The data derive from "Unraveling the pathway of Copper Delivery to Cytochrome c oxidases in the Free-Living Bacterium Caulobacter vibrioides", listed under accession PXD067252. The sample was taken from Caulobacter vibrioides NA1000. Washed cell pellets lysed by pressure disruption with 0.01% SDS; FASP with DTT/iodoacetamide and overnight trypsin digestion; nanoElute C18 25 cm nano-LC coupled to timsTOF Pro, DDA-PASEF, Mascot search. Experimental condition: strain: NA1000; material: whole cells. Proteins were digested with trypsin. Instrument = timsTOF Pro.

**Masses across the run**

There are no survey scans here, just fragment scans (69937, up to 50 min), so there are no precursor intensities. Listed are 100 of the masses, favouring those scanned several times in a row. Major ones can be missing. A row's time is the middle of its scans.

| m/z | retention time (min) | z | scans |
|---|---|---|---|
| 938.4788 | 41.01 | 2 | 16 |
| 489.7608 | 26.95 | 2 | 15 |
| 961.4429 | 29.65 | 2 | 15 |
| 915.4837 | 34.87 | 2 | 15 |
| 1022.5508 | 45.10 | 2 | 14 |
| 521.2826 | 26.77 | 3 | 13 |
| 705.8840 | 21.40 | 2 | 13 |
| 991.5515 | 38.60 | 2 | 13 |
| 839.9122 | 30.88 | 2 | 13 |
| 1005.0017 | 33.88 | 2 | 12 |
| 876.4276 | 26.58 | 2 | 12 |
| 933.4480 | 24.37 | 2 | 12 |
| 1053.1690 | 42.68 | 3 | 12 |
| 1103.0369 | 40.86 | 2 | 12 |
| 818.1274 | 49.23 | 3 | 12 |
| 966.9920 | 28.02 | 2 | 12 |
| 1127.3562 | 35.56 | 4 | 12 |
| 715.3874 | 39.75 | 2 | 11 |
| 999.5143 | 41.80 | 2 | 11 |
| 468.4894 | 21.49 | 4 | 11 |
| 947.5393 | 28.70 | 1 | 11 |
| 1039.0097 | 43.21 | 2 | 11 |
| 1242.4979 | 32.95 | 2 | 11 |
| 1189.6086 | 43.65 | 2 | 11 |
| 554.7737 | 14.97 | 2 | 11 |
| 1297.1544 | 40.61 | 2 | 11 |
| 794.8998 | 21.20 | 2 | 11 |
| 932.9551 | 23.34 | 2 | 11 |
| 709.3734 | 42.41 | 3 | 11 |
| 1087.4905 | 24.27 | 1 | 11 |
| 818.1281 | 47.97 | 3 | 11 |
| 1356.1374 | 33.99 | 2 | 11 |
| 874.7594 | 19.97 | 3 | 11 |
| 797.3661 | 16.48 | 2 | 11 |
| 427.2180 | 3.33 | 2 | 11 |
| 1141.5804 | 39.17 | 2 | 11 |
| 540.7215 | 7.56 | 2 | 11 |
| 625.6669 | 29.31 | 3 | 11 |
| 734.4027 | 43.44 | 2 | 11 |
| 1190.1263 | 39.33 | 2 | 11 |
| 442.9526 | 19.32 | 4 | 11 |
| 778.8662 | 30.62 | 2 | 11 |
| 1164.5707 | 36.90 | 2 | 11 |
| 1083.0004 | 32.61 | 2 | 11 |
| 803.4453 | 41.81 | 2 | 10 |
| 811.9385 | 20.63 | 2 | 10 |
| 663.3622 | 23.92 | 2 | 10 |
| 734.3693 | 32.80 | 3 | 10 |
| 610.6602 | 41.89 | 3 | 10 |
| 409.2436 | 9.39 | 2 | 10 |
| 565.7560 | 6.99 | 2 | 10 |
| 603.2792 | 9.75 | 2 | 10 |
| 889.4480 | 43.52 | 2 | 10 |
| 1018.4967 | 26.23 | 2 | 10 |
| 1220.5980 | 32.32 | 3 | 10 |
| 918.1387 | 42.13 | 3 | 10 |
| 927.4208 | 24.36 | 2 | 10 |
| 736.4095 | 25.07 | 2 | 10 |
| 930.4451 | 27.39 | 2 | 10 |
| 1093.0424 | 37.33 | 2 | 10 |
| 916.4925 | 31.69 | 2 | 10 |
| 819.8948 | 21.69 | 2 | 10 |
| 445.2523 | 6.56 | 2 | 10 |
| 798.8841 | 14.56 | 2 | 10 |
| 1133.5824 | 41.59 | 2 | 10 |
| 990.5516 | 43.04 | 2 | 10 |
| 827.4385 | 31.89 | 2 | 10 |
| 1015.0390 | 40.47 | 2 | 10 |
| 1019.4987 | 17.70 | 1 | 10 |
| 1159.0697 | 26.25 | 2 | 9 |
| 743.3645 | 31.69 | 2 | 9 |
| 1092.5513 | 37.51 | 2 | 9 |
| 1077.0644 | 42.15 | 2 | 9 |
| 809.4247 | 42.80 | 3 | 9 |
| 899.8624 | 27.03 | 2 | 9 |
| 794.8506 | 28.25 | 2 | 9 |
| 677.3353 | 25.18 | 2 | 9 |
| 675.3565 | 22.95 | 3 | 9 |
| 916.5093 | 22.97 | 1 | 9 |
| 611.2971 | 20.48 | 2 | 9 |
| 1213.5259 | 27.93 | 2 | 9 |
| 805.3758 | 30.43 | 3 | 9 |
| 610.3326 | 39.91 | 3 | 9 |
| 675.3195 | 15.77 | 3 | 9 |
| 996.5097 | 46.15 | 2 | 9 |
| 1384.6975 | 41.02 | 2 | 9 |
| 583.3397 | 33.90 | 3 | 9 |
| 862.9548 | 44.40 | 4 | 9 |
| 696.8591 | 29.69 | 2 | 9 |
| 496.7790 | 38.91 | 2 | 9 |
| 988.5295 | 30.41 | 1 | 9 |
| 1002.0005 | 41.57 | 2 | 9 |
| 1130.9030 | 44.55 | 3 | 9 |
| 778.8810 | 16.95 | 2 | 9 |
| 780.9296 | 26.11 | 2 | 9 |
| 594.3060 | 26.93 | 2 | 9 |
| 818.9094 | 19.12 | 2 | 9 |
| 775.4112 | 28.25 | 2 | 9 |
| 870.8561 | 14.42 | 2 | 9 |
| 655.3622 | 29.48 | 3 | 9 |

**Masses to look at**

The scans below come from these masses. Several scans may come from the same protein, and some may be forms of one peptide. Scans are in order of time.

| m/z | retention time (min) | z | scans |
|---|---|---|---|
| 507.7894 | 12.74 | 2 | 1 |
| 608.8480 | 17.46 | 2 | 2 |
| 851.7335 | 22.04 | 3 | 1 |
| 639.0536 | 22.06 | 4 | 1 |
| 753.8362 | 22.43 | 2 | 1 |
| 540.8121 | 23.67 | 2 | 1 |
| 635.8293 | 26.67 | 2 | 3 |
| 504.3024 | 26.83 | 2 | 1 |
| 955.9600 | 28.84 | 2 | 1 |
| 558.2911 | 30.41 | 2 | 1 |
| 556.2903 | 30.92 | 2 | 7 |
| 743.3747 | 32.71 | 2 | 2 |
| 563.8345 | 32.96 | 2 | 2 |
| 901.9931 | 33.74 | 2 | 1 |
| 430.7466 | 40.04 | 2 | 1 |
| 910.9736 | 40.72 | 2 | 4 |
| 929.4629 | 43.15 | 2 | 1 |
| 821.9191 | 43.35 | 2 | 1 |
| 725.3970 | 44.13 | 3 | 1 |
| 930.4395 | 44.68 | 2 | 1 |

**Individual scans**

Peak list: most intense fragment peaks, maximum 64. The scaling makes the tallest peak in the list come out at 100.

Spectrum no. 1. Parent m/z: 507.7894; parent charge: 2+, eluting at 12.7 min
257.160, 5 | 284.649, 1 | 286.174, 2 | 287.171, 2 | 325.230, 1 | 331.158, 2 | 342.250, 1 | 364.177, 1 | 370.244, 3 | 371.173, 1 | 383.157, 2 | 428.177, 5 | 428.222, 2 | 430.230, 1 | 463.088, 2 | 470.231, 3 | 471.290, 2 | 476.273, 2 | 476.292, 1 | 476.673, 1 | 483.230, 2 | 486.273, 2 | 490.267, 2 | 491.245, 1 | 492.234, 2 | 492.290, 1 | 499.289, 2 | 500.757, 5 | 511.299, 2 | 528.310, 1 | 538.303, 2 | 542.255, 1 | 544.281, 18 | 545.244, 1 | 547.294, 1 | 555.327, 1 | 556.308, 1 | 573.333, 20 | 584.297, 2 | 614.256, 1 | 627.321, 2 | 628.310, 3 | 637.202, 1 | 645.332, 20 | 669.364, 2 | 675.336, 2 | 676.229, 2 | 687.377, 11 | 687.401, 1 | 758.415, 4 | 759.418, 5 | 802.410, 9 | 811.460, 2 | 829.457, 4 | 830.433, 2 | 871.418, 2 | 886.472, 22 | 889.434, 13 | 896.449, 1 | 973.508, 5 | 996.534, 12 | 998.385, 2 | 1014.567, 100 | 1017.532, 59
Fragment matches:
  257.160 b3
  286.174 internal-ALT
  342.250 a4
  370.244 b4
  470.231 y4-NH3
  471.290 b5
  528.310 b6
  544.281 y5
  627.321 y6-H2O
  628.310 y6-NH3
  645.332 y6
  758.415 y7
  829.457 y8
  886.472 y9
  1014.567 precursor
Best candidate: KGALTGPSQR
Estimated confidence: near certain
Protein: Ribosome-binding factor A (rbfA, B8GWZ3)

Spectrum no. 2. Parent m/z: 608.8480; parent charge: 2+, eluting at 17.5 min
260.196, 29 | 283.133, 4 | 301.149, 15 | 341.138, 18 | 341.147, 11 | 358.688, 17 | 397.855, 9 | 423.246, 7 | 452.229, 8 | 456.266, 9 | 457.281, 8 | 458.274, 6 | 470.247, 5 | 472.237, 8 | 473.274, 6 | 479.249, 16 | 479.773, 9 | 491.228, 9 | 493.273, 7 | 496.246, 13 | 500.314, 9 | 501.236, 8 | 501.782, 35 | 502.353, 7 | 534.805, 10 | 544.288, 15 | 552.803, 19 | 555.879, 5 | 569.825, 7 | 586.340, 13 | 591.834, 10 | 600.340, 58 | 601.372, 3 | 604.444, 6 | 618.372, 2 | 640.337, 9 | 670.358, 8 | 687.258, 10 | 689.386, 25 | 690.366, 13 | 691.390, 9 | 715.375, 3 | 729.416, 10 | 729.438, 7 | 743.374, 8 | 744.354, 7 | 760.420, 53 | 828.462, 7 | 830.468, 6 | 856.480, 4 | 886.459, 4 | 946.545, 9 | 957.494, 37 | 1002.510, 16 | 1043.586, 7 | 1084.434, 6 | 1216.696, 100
Fragment matches: nothing assigned
Best candidate: unknown

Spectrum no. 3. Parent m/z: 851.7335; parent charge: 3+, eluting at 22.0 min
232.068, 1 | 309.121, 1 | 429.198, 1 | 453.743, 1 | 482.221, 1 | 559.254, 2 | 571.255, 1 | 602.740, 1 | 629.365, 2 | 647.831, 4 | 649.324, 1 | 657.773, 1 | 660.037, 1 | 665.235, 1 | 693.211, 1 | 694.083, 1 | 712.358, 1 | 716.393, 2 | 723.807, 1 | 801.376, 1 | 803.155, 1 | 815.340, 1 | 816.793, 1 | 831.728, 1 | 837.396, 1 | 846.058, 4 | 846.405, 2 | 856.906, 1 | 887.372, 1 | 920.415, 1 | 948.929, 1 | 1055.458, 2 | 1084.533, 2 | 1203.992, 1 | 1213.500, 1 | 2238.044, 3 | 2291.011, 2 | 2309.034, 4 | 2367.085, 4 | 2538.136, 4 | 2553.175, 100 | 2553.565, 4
Fragment matches:
  453.743 y9-H2O 2+
  629.365 y6
  647.831 y12 2+
  712.358 y13 2+
  716.393 y7
  815.340 b14 2+
  846.058 precursor-NH3 3+
  1055.458 b19 2+
  1084.533 y10
  2238.044 y20
  2291.011 b21-NH3
  2367.085 y21
  2553.175 precursor
Best candidate: SVEQSC(cam)RPGEEPLC(cam)AHSNAPTVK
Estimated confidence: very likely
Protein: DUF2975 domain-containing protein (CCNA_03380, A0A0H3CBG0)

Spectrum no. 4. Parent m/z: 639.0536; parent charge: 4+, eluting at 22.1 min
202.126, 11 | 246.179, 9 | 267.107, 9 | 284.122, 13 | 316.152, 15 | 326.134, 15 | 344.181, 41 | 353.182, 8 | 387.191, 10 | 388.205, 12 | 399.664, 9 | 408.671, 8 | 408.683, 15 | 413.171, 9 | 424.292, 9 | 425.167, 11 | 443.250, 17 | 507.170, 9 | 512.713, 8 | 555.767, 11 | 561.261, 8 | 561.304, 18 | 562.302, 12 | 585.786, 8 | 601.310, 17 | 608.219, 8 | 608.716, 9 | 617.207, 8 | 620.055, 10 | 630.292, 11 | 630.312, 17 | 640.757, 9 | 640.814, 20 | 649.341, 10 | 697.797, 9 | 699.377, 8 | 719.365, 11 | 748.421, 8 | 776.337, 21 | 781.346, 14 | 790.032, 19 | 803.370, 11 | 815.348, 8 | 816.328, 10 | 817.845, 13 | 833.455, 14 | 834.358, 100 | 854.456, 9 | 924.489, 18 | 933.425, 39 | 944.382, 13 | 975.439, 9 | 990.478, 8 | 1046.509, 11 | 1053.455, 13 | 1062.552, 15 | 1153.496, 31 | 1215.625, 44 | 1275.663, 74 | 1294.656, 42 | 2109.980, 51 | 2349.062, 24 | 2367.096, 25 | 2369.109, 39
Fragment matches:
  246.179 y2
  316.152 b3
  699.377 y7-NH3
  815.348 b14 2+
  924.489 y9
  1046.509 y19-H2O 2+
  1294.656 y12
  2109.980 y19
  2349.062 y21-H2O
  2367.096 y21
Best candidate: SVEQSC(cam)RPGEEPLC(cam)AHSNAPTVK
Estimated confidence: very likely
Protein: DUF2975 domain-containing protein (CCNA_03380, A0A0H3CBG0)

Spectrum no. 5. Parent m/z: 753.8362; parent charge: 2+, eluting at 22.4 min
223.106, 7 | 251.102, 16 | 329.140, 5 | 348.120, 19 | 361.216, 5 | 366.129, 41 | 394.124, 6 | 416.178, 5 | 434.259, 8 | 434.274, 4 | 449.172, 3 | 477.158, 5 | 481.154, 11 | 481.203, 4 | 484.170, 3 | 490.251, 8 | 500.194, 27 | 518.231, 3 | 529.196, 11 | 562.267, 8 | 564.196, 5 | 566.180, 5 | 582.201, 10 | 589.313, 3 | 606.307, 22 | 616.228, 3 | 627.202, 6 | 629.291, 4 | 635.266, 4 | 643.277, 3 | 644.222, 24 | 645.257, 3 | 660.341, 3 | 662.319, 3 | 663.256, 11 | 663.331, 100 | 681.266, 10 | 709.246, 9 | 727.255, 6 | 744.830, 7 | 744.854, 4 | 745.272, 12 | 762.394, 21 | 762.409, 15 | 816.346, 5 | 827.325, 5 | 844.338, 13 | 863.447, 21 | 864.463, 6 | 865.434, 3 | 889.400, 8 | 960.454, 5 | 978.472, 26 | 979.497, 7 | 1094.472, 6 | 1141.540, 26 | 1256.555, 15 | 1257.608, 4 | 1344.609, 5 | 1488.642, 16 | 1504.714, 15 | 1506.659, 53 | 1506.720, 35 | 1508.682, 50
Fragment matches:
  223.106 a2
  251.102 b2
  348.120 b3-H2O
  366.129 b3
  394.124 internal-DYD
  434.259 y4
  481.154 internal-SDYD
  529.196 b4
  562.267 y11-H2O 2+
  606.307 y6
  616.228 a5
  644.222 b5
  663.331 y7
  727.255 b6-H2O
  744.830 precursor-H2O 2+
  745.272 b6
  762.394 y8
  816.346 a7
  844.338 b7
  863.447 y9
  960.454 y10-H2O
  978.472 y10
  1141.540 y11
  1256.555 y12
  1506.659 precursor
Best candidate: YSDYDTVGGDSTVK
Estimated confidence: near certain
Protein: TonB-dependent outer membrane receptor (CCNA_01695, A0A0H3C771)

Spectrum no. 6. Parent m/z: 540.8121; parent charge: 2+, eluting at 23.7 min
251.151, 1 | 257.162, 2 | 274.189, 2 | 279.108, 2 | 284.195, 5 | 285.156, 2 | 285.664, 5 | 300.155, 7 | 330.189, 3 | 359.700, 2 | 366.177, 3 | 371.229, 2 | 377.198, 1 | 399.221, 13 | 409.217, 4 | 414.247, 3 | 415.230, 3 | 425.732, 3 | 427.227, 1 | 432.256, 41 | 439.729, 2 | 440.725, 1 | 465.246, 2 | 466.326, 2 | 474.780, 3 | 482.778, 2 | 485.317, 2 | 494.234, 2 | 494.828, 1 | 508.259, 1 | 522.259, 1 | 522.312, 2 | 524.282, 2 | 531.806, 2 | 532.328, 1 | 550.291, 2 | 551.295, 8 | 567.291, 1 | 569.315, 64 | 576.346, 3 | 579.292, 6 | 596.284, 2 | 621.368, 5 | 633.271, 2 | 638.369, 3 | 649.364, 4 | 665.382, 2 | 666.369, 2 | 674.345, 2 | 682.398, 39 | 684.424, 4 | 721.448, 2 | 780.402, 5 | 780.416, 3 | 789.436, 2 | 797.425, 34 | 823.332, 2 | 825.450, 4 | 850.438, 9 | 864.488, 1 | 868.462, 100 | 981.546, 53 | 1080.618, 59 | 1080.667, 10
Fragment matches:
  251.151 internal-LH
  257.162 y2-NH3
  274.189 y2
  284.195 b3
  300.155 internal-LAD
  366.177 internal-DLH
  371.229 a4
  399.221 b4
  409.217 internal-LHGT
  414.247 y4-H2O
  415.230 y4-NH3
  425.732 y8-H2O 2+
  432.256 y4
  531.806 precursor-H2O 2+
  569.315 y5
  621.368 a6
  649.364 b6
  682.398 y6
  780.402 y7-NH3
  797.425 y7
  868.462 y8
  981.546 y9
  1080.618 precursor
Best candidate: VLADLHGTVR
Estimated confidence: near certain
Protein: CHASE2 membrane receptor (CCNA_00635, A0A0H3C5X1)

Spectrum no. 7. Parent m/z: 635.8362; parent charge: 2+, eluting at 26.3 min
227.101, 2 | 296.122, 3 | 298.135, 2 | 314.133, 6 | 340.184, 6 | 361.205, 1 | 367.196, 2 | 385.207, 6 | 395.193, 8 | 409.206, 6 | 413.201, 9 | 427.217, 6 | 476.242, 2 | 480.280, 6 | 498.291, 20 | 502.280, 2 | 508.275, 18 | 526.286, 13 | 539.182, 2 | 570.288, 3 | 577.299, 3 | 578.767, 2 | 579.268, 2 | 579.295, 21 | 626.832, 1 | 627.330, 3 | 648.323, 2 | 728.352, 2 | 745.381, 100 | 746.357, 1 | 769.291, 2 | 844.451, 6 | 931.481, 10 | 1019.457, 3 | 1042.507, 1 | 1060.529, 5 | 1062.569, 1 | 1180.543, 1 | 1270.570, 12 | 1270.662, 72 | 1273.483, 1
Fragment matches:
  227.101 internal-PE
  296.122 internal-PES-H2O
  314.133 internal-PES
  340.184 b3
  409.206 b4-H2O
  413.201 internal-PESV
  427.217 b4
  476.242 y4
  498.291 a5
  508.275 b5-H2O
  526.286 b5
  570.288 y11-H2O 2+
  577.299 y5
  579.295 y11 2+
  626.832 precursor-H2O 2+
  627.330 precursor-NH3 2+
  648.323 y6
  728.352 y7-NH3
  745.381 y7
  844.451 y8
  931.481 y9
  1042.507 y10-H2O
  1060.529 y10
  1270.662 precursor
Best candidate: LPESVPATSVDR
Estimated confidence: near certain
Protein: 3-ketoacyl-CoA thiolase (CCNA_00820, A0A0H3C6D4)

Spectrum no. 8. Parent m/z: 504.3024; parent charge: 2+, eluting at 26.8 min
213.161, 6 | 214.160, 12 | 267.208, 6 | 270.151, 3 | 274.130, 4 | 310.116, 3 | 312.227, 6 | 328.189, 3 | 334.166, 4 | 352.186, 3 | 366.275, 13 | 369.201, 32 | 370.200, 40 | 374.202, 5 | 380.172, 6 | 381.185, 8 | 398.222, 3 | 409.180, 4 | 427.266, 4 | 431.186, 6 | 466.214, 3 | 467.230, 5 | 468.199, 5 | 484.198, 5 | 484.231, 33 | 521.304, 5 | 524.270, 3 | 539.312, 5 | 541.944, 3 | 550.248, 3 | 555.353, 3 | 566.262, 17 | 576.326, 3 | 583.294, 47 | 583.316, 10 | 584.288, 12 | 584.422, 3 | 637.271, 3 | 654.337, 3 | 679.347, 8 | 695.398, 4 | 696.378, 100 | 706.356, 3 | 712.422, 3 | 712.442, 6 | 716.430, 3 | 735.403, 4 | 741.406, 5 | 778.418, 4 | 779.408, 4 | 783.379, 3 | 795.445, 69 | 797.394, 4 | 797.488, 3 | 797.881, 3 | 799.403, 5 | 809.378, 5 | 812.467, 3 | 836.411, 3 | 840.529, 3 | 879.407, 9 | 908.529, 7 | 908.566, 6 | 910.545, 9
Fragment matches:
  213.161 b2
  310.116 internal-DGH
  312.227 b3
  328.189 internal-LVD
  369.201 y3
  398.222 y7 2+
  409.180 internal-VDGH
  466.214 y4-H2O
  484.231 y4
  566.262 y5-NH3
  583.294 y5
  679.347 y6-NH3
  696.378 y6
  778.418 y7-NH3
  795.445 y7
  908.529 y8
Best candidate: VLVLVDGHR
Estimated confidence: near certain
Protein: TonB-dependent outer membrane receptor (CCNA_01695, A0A0H3C771)

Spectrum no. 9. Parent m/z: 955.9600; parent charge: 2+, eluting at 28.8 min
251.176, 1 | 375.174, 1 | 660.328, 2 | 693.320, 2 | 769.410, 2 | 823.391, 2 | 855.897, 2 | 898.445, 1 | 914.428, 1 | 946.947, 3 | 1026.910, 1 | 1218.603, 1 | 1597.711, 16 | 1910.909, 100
Fragment matches:
  660.328 y6
  693.320 y13 2+
  769.410 b8
  855.897 y16 2+
  898.445 b9
  946.947 precursor-H2O 2+
  1597.711 y15
  1910.909 precursor
Best candidate: VTLPDGSVETHDADEGIR
Estimated confidence: very likely
Protein: 3-ketoacyl-CoA thiolase (CCNA_00820, A0A0H3C6D4)

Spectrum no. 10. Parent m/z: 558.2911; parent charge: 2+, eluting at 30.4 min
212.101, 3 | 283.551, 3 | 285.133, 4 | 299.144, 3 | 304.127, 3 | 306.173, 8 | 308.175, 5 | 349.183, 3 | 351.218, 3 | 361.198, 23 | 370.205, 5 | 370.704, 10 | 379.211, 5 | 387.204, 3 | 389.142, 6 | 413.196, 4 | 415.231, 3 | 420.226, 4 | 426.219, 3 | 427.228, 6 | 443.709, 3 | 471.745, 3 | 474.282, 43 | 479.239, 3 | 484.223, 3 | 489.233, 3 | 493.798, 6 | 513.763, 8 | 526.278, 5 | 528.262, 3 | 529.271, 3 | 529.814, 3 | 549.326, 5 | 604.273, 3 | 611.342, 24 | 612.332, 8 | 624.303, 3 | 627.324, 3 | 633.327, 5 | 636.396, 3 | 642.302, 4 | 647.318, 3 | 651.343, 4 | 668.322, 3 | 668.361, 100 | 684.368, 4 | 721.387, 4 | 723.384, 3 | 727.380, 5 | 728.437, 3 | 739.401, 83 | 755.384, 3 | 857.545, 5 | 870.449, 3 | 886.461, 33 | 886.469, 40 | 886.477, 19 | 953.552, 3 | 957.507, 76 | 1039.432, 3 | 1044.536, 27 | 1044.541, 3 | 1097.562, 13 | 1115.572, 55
Fragment matches:
  212.101 b3-H2O
  308.175 internal-GHL
  361.198 y2
  370.205 y6 2+
  379.211 internal-AGHL
  413.196 internal-FAGH
  474.282 y3
  513.763 y9-H2O 2+
  611.342 y4
  642.302 b7
  651.343 y5-NH3
  668.361 y5
  739.401 y6
  755.384 b8
  886.469 y7
  957.507 y8
  1044.536 y9
  1115.572 precursor
Best candidate: ASAFAGHLWR
Estimated confidence: near certain
Protein: CHASE2 membrane receptor (CCNA_00635, A0A0H3C5X1)

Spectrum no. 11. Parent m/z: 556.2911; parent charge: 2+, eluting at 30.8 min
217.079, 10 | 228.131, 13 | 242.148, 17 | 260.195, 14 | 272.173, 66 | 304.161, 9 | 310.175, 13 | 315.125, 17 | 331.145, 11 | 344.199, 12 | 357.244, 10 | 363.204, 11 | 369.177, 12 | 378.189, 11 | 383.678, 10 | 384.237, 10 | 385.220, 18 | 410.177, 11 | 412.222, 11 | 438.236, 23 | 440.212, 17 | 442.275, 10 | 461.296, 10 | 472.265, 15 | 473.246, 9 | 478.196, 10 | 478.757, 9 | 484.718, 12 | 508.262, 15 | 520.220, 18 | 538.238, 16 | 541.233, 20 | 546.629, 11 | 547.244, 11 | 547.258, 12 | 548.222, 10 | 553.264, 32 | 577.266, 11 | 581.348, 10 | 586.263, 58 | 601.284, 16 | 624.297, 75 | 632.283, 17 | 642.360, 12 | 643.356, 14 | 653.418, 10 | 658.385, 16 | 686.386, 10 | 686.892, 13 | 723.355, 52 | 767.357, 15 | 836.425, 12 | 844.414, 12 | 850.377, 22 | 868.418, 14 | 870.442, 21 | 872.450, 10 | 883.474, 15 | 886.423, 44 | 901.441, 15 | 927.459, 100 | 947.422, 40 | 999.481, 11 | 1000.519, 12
Fragment matches:
  242.148 b3
  310.175 y2
  363.204 y3-H2O
  438.236 y4
  553.264 y5
  624.297 y6
  723.355 y7
  870.442 y8
  927.459 y9
Best candidate: LAGFVADGAYK
Estimated confidence: near certain
Protein: DUF2975 domain-containing protein (CCNA_03380, A0A0H3CBG0)

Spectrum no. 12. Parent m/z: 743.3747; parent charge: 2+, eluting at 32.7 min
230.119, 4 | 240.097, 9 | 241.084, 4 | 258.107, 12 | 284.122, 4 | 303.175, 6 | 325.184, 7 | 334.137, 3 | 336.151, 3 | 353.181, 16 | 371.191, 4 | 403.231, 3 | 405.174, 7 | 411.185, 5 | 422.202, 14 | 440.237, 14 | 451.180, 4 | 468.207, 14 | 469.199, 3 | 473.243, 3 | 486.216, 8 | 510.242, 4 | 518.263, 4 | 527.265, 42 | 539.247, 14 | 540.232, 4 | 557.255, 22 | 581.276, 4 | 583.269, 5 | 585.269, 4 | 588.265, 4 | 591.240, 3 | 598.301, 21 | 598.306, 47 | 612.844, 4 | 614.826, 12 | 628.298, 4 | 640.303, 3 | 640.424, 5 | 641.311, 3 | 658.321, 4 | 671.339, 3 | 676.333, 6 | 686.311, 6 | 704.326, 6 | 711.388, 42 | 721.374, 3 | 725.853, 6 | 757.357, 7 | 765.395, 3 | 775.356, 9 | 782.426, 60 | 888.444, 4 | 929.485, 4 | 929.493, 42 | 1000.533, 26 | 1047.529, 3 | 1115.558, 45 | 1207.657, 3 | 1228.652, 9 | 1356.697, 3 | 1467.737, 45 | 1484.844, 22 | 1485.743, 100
Fragment matches:
  240.097 b2-H2O
  241.084 b2-NH3
  258.107 b2
  303.175 y2
  334.137 internal-DAF
  353.181 b3-H2O
  371.191 b3
  403.231 internal-AFAL
  405.174 internal-DAFA
  440.237 y3
  468.207 b4-H2O
  469.199 b4-NH3
  486.216 b4
  510.242 y4-NH3
  527.265 y4
  539.247 b5-H2O
  540.232 b5-NH3
  557.255 b5
  581.276 y5-NH3
  598.306 y5
  614.826 y11 2+
  676.333 a6
  686.311 b6-H2O
  704.326 b6
  711.388 y6
  757.357 b7-H2O
  765.395 y7-NH3
  775.356 b7
  782.426 y7
  888.444 b8
  929.493 y8
  1000.533 y9
  1115.558 y10
  1228.652 y11
  1356.697 y12
  1485.743 precursor
Best candidate: EQLDAFALASHQR
Estimated confidence: near certain
Protein: 3-ketoacyl-CoA thiolase (CCNA_00820, A0A0H3C6D4)

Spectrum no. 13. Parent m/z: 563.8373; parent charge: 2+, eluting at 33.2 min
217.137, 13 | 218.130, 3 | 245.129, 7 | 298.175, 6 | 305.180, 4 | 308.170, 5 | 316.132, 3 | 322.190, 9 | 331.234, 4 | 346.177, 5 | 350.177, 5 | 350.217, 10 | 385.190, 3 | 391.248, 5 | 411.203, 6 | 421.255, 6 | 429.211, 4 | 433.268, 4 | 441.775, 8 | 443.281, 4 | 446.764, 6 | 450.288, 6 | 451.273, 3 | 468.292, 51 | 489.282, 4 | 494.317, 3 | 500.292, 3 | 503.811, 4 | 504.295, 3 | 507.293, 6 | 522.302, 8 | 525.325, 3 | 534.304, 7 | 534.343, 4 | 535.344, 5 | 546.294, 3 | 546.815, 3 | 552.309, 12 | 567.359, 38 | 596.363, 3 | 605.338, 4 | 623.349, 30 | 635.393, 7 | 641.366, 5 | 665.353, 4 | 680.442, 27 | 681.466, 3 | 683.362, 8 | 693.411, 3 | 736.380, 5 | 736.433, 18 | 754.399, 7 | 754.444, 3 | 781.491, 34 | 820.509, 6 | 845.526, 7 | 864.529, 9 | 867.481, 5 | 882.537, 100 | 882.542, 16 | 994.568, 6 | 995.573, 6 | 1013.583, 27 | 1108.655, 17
Fragment matches:
  217.137 a2
  245.129 b2
  308.170 internal-VHA
  331.234 y3
  346.177 b3
  350.217 internal-LVH
  391.248 y7 2+
  421.255 internal-LVHA
  429.211 b4-H2O
  433.268 y8-NH3 2+
  441.775 y8 2+
  451.273 y4-NH3
  468.292 y4
  507.293 y9 2+
  567.359 y5
  641.366 b6-H2O
  680.442 y6
  781.491 y7
  864.529 y8-H2O
  867.481 b8
  882.542 y8
  995.573 y9-H2O
  1013.583 y9
Best candidate: LMTTLVHALK
Estimated confidence: near certain
Protein: 3-ketoacyl-CoA thiolase (CCNA_00820, A0A0H3C6D4)

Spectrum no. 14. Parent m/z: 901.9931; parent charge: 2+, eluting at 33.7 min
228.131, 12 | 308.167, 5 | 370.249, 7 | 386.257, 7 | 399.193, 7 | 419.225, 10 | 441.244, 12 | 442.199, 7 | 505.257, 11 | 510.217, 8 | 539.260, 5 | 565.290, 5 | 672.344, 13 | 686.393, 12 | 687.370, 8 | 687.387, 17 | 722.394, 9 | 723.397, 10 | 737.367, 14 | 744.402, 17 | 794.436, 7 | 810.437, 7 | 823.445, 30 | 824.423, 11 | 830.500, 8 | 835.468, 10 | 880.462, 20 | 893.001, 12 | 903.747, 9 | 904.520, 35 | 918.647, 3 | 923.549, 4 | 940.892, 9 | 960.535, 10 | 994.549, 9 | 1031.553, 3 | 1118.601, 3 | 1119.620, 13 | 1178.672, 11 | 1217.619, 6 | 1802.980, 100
Fragment matches:
  228.131 b2
  419.225 y5
  441.244 b4
  686.393 y8
  722.394 b8-NH3
  810.437 b9
  823.445 y9
  880.462 y10
  893.001 precursor-H2O 2+
  923.549 b10
  1802.980 precursor
Best candidate: LNVNGGAIALGHPLGGSGAK
Estimated confidence: very likely
Protein: 3-ketoacyl-CoA thiolase (CCNA_00820, A0A0H3C6D4)

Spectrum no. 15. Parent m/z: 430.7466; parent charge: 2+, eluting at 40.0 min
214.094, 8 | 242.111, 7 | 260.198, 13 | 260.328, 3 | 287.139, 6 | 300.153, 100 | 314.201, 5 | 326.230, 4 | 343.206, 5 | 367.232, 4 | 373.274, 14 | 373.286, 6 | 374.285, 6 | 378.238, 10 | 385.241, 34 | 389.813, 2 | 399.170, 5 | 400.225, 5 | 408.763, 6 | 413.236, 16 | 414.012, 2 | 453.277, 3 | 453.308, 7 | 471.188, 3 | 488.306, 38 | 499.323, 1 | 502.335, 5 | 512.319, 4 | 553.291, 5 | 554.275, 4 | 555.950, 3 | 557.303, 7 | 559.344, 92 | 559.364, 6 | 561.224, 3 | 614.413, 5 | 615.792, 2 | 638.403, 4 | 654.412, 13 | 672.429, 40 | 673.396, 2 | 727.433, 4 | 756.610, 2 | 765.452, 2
Fragment matches:
  260.198 y2
  300.153 internal-LAD
  373.286 y3
  413.236 internal-LADL
  488.306 y4
  559.344 y5
  654.412 y6-H2O
  672.429 y6
Best candidate: GMLADLLK
Estimated confidence: near certain
Protein: CHASE2 membrane receptor (CCNA_00635, A0A0H3C5X1)

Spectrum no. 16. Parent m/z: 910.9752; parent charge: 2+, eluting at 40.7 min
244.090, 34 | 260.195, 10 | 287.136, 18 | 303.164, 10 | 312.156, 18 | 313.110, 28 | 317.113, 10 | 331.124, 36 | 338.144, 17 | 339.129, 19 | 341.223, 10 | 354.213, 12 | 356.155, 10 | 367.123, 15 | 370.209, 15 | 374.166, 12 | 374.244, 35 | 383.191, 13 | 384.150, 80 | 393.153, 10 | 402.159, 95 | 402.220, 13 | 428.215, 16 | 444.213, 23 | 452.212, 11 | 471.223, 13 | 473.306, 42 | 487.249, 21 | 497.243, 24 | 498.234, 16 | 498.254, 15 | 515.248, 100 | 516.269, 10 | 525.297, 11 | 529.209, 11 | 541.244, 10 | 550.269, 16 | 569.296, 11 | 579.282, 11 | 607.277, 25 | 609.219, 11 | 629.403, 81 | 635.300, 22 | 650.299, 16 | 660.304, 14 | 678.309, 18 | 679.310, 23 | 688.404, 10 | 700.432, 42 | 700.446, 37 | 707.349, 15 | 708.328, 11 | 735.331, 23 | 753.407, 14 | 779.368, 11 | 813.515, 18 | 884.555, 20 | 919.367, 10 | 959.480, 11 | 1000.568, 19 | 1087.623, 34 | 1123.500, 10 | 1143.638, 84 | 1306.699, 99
Fragment matches:
  244.090 b3
  260.195 y2
  287.136 internal-GASA
  313.110 b4-H2O
  331.124 b4
  370.209 internal-GVVN
  374.166 a5
  374.244 y3
  384.150 b5-H2O
  402.159 b5
  473.306 y4
  487.249 a6
  497.243 b6-H2O
  515.248 b6
  629.403 y6
  660.304 b7-H2O
  678.309 b7
  700.432 y7
  735.331 b8
  813.515 y8
  884.555 y9
  919.367 b10-H2O
  1143.638 y12
  1306.699 y13
Best candidate: DGASAIYGSDAIAGVVNIK
Estimated confidence: near certain
Protein: TonB-dependent outer membrane receptor (CCNA_01695, A0A0H3C771)

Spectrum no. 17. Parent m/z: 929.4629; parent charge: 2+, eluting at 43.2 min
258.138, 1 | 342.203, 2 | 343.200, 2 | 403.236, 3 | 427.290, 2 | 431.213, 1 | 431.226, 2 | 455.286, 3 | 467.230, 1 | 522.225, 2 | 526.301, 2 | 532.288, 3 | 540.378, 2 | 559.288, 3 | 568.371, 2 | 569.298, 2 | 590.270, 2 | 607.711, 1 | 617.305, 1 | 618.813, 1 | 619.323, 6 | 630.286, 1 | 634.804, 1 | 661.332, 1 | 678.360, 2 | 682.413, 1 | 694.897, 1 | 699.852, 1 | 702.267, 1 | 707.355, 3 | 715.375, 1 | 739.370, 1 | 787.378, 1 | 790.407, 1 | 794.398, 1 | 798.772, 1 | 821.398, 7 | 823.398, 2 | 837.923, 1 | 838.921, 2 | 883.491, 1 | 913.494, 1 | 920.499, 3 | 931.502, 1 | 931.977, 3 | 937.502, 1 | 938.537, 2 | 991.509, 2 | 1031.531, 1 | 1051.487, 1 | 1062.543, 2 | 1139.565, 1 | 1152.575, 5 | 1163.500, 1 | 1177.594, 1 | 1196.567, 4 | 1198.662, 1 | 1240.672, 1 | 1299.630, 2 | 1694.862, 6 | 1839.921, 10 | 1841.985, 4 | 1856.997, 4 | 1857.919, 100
Fragment matches:
  403.236 a4
  431.226 b4
  559.288 b5
  790.407 y8
  838.921 y16-H2O 2+
  1051.487 b9-NH3
  1139.565 b10
  1152.575 y11
  1196.567 b11
  1299.630 y12
  1694.862 y16
  1857.919 precursor
Best candidate: YPGIQFSQFAGAEMLAK
Estimated confidence: very likely
Protein: 3-ketoacyl-CoA thiolase (CCNA_00820, A0A0H3C6D4)

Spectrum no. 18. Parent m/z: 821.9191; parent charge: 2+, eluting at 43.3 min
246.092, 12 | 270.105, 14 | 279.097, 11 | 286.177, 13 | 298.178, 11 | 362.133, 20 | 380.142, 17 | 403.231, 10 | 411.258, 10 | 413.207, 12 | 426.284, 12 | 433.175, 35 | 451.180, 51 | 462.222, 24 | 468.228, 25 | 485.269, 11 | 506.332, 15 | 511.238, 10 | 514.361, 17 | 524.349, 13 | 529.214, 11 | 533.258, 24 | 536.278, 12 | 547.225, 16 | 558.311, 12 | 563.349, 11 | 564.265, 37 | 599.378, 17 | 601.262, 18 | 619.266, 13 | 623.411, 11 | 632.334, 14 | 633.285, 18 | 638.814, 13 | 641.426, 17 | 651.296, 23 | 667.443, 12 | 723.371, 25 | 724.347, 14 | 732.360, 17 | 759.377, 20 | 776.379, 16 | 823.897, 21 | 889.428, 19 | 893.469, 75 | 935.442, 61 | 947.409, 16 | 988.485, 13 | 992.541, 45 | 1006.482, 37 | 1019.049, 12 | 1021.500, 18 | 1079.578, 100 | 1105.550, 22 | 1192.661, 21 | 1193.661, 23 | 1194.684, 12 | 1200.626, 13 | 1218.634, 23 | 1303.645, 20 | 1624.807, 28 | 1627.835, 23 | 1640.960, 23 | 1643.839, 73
Fragment matches:
  279.097 b2
  286.177 internal-TAI
  362.133 b3-H2O
  380.142 b3
  433.175 b4-H2O
  451.180 b4
  564.265 b5
  633.285 b6-H2O
  651.296 b6
  723.371 y6
  732.360 b7-H2O
  893.469 y8
  992.541 y9
  1079.578 y10
  1192.661 y11
  1193.661 y11 M+1
Best candidate: YDTAISVGISNIFDK
Estimated confidence: near certain
Protein: TonB-dependent outer membrane receptor (CCNA_01695, A0A0H3C771)

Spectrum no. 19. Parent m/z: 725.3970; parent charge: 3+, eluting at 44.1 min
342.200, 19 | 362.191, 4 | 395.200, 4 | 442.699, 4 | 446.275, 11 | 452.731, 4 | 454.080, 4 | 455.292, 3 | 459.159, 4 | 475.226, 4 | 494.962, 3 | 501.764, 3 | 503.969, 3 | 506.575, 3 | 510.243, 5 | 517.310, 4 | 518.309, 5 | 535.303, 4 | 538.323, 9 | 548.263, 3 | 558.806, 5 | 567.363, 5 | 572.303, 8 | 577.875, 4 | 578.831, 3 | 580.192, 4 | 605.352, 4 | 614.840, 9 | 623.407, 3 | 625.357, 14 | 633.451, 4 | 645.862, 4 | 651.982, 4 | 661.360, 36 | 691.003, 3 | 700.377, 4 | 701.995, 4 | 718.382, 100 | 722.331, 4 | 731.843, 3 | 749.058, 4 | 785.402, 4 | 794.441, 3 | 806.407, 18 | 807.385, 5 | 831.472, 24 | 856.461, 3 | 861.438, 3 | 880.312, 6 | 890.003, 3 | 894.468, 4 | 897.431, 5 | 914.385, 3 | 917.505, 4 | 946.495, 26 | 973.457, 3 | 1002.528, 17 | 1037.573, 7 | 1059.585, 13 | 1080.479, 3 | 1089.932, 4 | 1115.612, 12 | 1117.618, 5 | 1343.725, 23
Fragment matches:
  342.200 internal-LLD
  395.200 b7-NH3 2+
  446.275 y4
  501.764 b9 2+
  517.310 y5
  538.323 internal-PVLLD
  572.303 b5
  614.840 b11 2+
  661.360 y7
  700.377 y8-H2O
  718.382 y8
  806.407 b7
  831.472 y9
  856.461 b17-NH3 2+
  946.495 y10
  1002.528 b9
  1059.585 y11
  1115.612 b10
  1343.725 b12
Best candidate: KSDQLFSPVLLDIGGSAGTIR
Estimated confidence: near certain
Protein: TonB-dependent outer membrane receptor (CCNA_01695, A0A0H3C771)

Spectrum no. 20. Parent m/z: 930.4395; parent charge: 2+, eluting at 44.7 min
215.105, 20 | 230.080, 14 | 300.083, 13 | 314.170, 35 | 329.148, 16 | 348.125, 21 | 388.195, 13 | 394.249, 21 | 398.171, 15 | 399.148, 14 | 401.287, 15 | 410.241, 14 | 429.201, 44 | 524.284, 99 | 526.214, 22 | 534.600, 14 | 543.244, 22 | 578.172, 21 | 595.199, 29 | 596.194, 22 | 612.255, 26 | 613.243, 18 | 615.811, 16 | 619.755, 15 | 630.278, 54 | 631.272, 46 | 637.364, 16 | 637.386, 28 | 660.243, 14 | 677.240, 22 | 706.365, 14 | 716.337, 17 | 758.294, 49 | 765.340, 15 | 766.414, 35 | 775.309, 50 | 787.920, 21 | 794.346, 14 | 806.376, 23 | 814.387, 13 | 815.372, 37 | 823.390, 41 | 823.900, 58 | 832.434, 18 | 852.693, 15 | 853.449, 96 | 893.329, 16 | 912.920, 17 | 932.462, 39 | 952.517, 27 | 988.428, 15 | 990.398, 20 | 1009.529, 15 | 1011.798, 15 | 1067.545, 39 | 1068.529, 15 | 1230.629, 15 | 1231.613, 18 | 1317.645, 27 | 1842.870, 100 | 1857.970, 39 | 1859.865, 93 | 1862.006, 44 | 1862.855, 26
Fragment matches:
  215.105 b2
  314.170 b3
  329.148 internal-VDN
  429.201 b4
  524.284 y4
  526.214 b5-NH3
  543.244 b5
  612.255 b6-H2O
  613.243 b6-NH3
  615.811 y10 2+
  630.278 b6
  637.364 y5
  716.337 y12 2+
  765.340 y13-NH3 2+
  766.414 y6
  814.387 y14-H2O 2+
  823.390 y14 2+
  853.449 y7
  952.517 y8
  990.398 b9-NH3
  1067.545 y9
  1230.629 y10
  1317.645 y11
  1859.865 precursor
Best candidate: DVVDNSYDVSELMVFK
Estimated confidence: near certain
Protein: Dimeric ferredoxin-like protein (CCNA_02350, A0A0H3C9L3)

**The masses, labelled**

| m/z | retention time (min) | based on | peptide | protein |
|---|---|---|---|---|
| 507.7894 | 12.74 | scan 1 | KGALTGPSQR | rbfA |
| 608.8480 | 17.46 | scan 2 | unassigned | - |
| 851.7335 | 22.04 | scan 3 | SVEQSC(cam)RPGEEPLC(cam)AHSNAPTVK | DUF2975 domain-containing protein (A0A0H3CBG0) |
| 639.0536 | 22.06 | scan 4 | SVEQSC(cam)RPGEEPLC(cam)AHSNAPTVK | DUF2975 domain-containing protein (A0A0H3CBG0) |
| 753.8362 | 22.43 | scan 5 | YSDYDTVGGDSTVK | TonB-dependent outer membrane receptor (A0A0H3C771) |
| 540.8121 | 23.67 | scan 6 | VLADLHGTVR | CHASE2 membrane receptor (A0A0H3C5X1) |
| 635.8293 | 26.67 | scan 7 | LPESVPATSVDR | 3-ketoacyl-CoA thiolase (A0A0H3C6D4) |
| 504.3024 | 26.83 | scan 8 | VLVLVDGHR | TonB-dependent outer membrane receptor (A0A0H3C771) |
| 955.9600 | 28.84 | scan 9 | VTLPDGSVETHDADEGIR | 3-ketoacyl-CoA thiolase (A0A0H3C6D4) |
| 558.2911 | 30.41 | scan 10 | ASAFAGHLWR | CHASE2 membrane receptor (A0A0H3C5X1) |
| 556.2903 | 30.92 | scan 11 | LAGFVADGAYK | DUF2975 domain-containing protein (A0A0H3CBG0) |
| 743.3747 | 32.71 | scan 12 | EQLDAFALASHQR | 3-ketoacyl-CoA thiolase (A0A0H3C6D4) |
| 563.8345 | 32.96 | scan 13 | LMTTLVHALK | 3-ketoacyl-CoA thiolase (A0A0H3C6D4) |
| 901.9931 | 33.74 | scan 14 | LNVNGGAIALGHPLGGSGAK | 3-ketoacyl-CoA thiolase (A0A0H3C6D4) |
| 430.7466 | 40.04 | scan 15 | GMLADLLK | CHASE2 membrane receptor (A0A0H3C5X1) |
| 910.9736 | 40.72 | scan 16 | DGASAIYGSDAIAGVVNIK | TonB-dependent outer membrane receptor (A0A0H3C771) |
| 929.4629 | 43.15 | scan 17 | YPGIQFSQFAGAEMLAK | 3-ketoacyl-CoA thiolase (A0A0H3C6D4) |
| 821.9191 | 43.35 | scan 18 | YDTAISVGISNIFDK | TonB-dependent outer membrane receptor (A0A0H3C771) |
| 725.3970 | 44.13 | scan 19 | KSDQLFSPVLLDIGGSAGTIR | TonB-dependent outer membrane receptor (A0A0H3C771) |
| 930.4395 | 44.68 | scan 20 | DVVDNSYDVSELMVFK | Dimeric ferredoxin-like protein (A0A0H3C9L3) |

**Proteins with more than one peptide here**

- Scans 3, 4 and 11: 2 peptides of DUF2975 domain-containing protein (CCNA_03380, A0A0H3CBG0). These scans cover residues 68-90 and 157-167 of its 223 residues.
- Scans 5, 8, 16, 18 and 19: 5 peptides of TonB-dependent outer membrane receptor (CCNA_01695, A0A0H3C771). These scans cover residues 131-139, 171-189, 361-381, 626-639 and 923-937 of its 970 residues.
- Scans 6, 10 and 15: 3 peptides of CHASE2 membrane receptor (CCNA_00635, A0A0H3C5X1). These scans cover residues 8-17, 107-114 and 207-216 of its 491 residues.
- Scans 7, 9, 12, 13, 14 and 17: 6 peptides of 3-ketoacyl-CoA thiolase (CCNA_00820, A0A0H3C6D4). These scans cover residues 76-87, 148-164, 171-183, 202-219 and 335-364 of its 390 residues.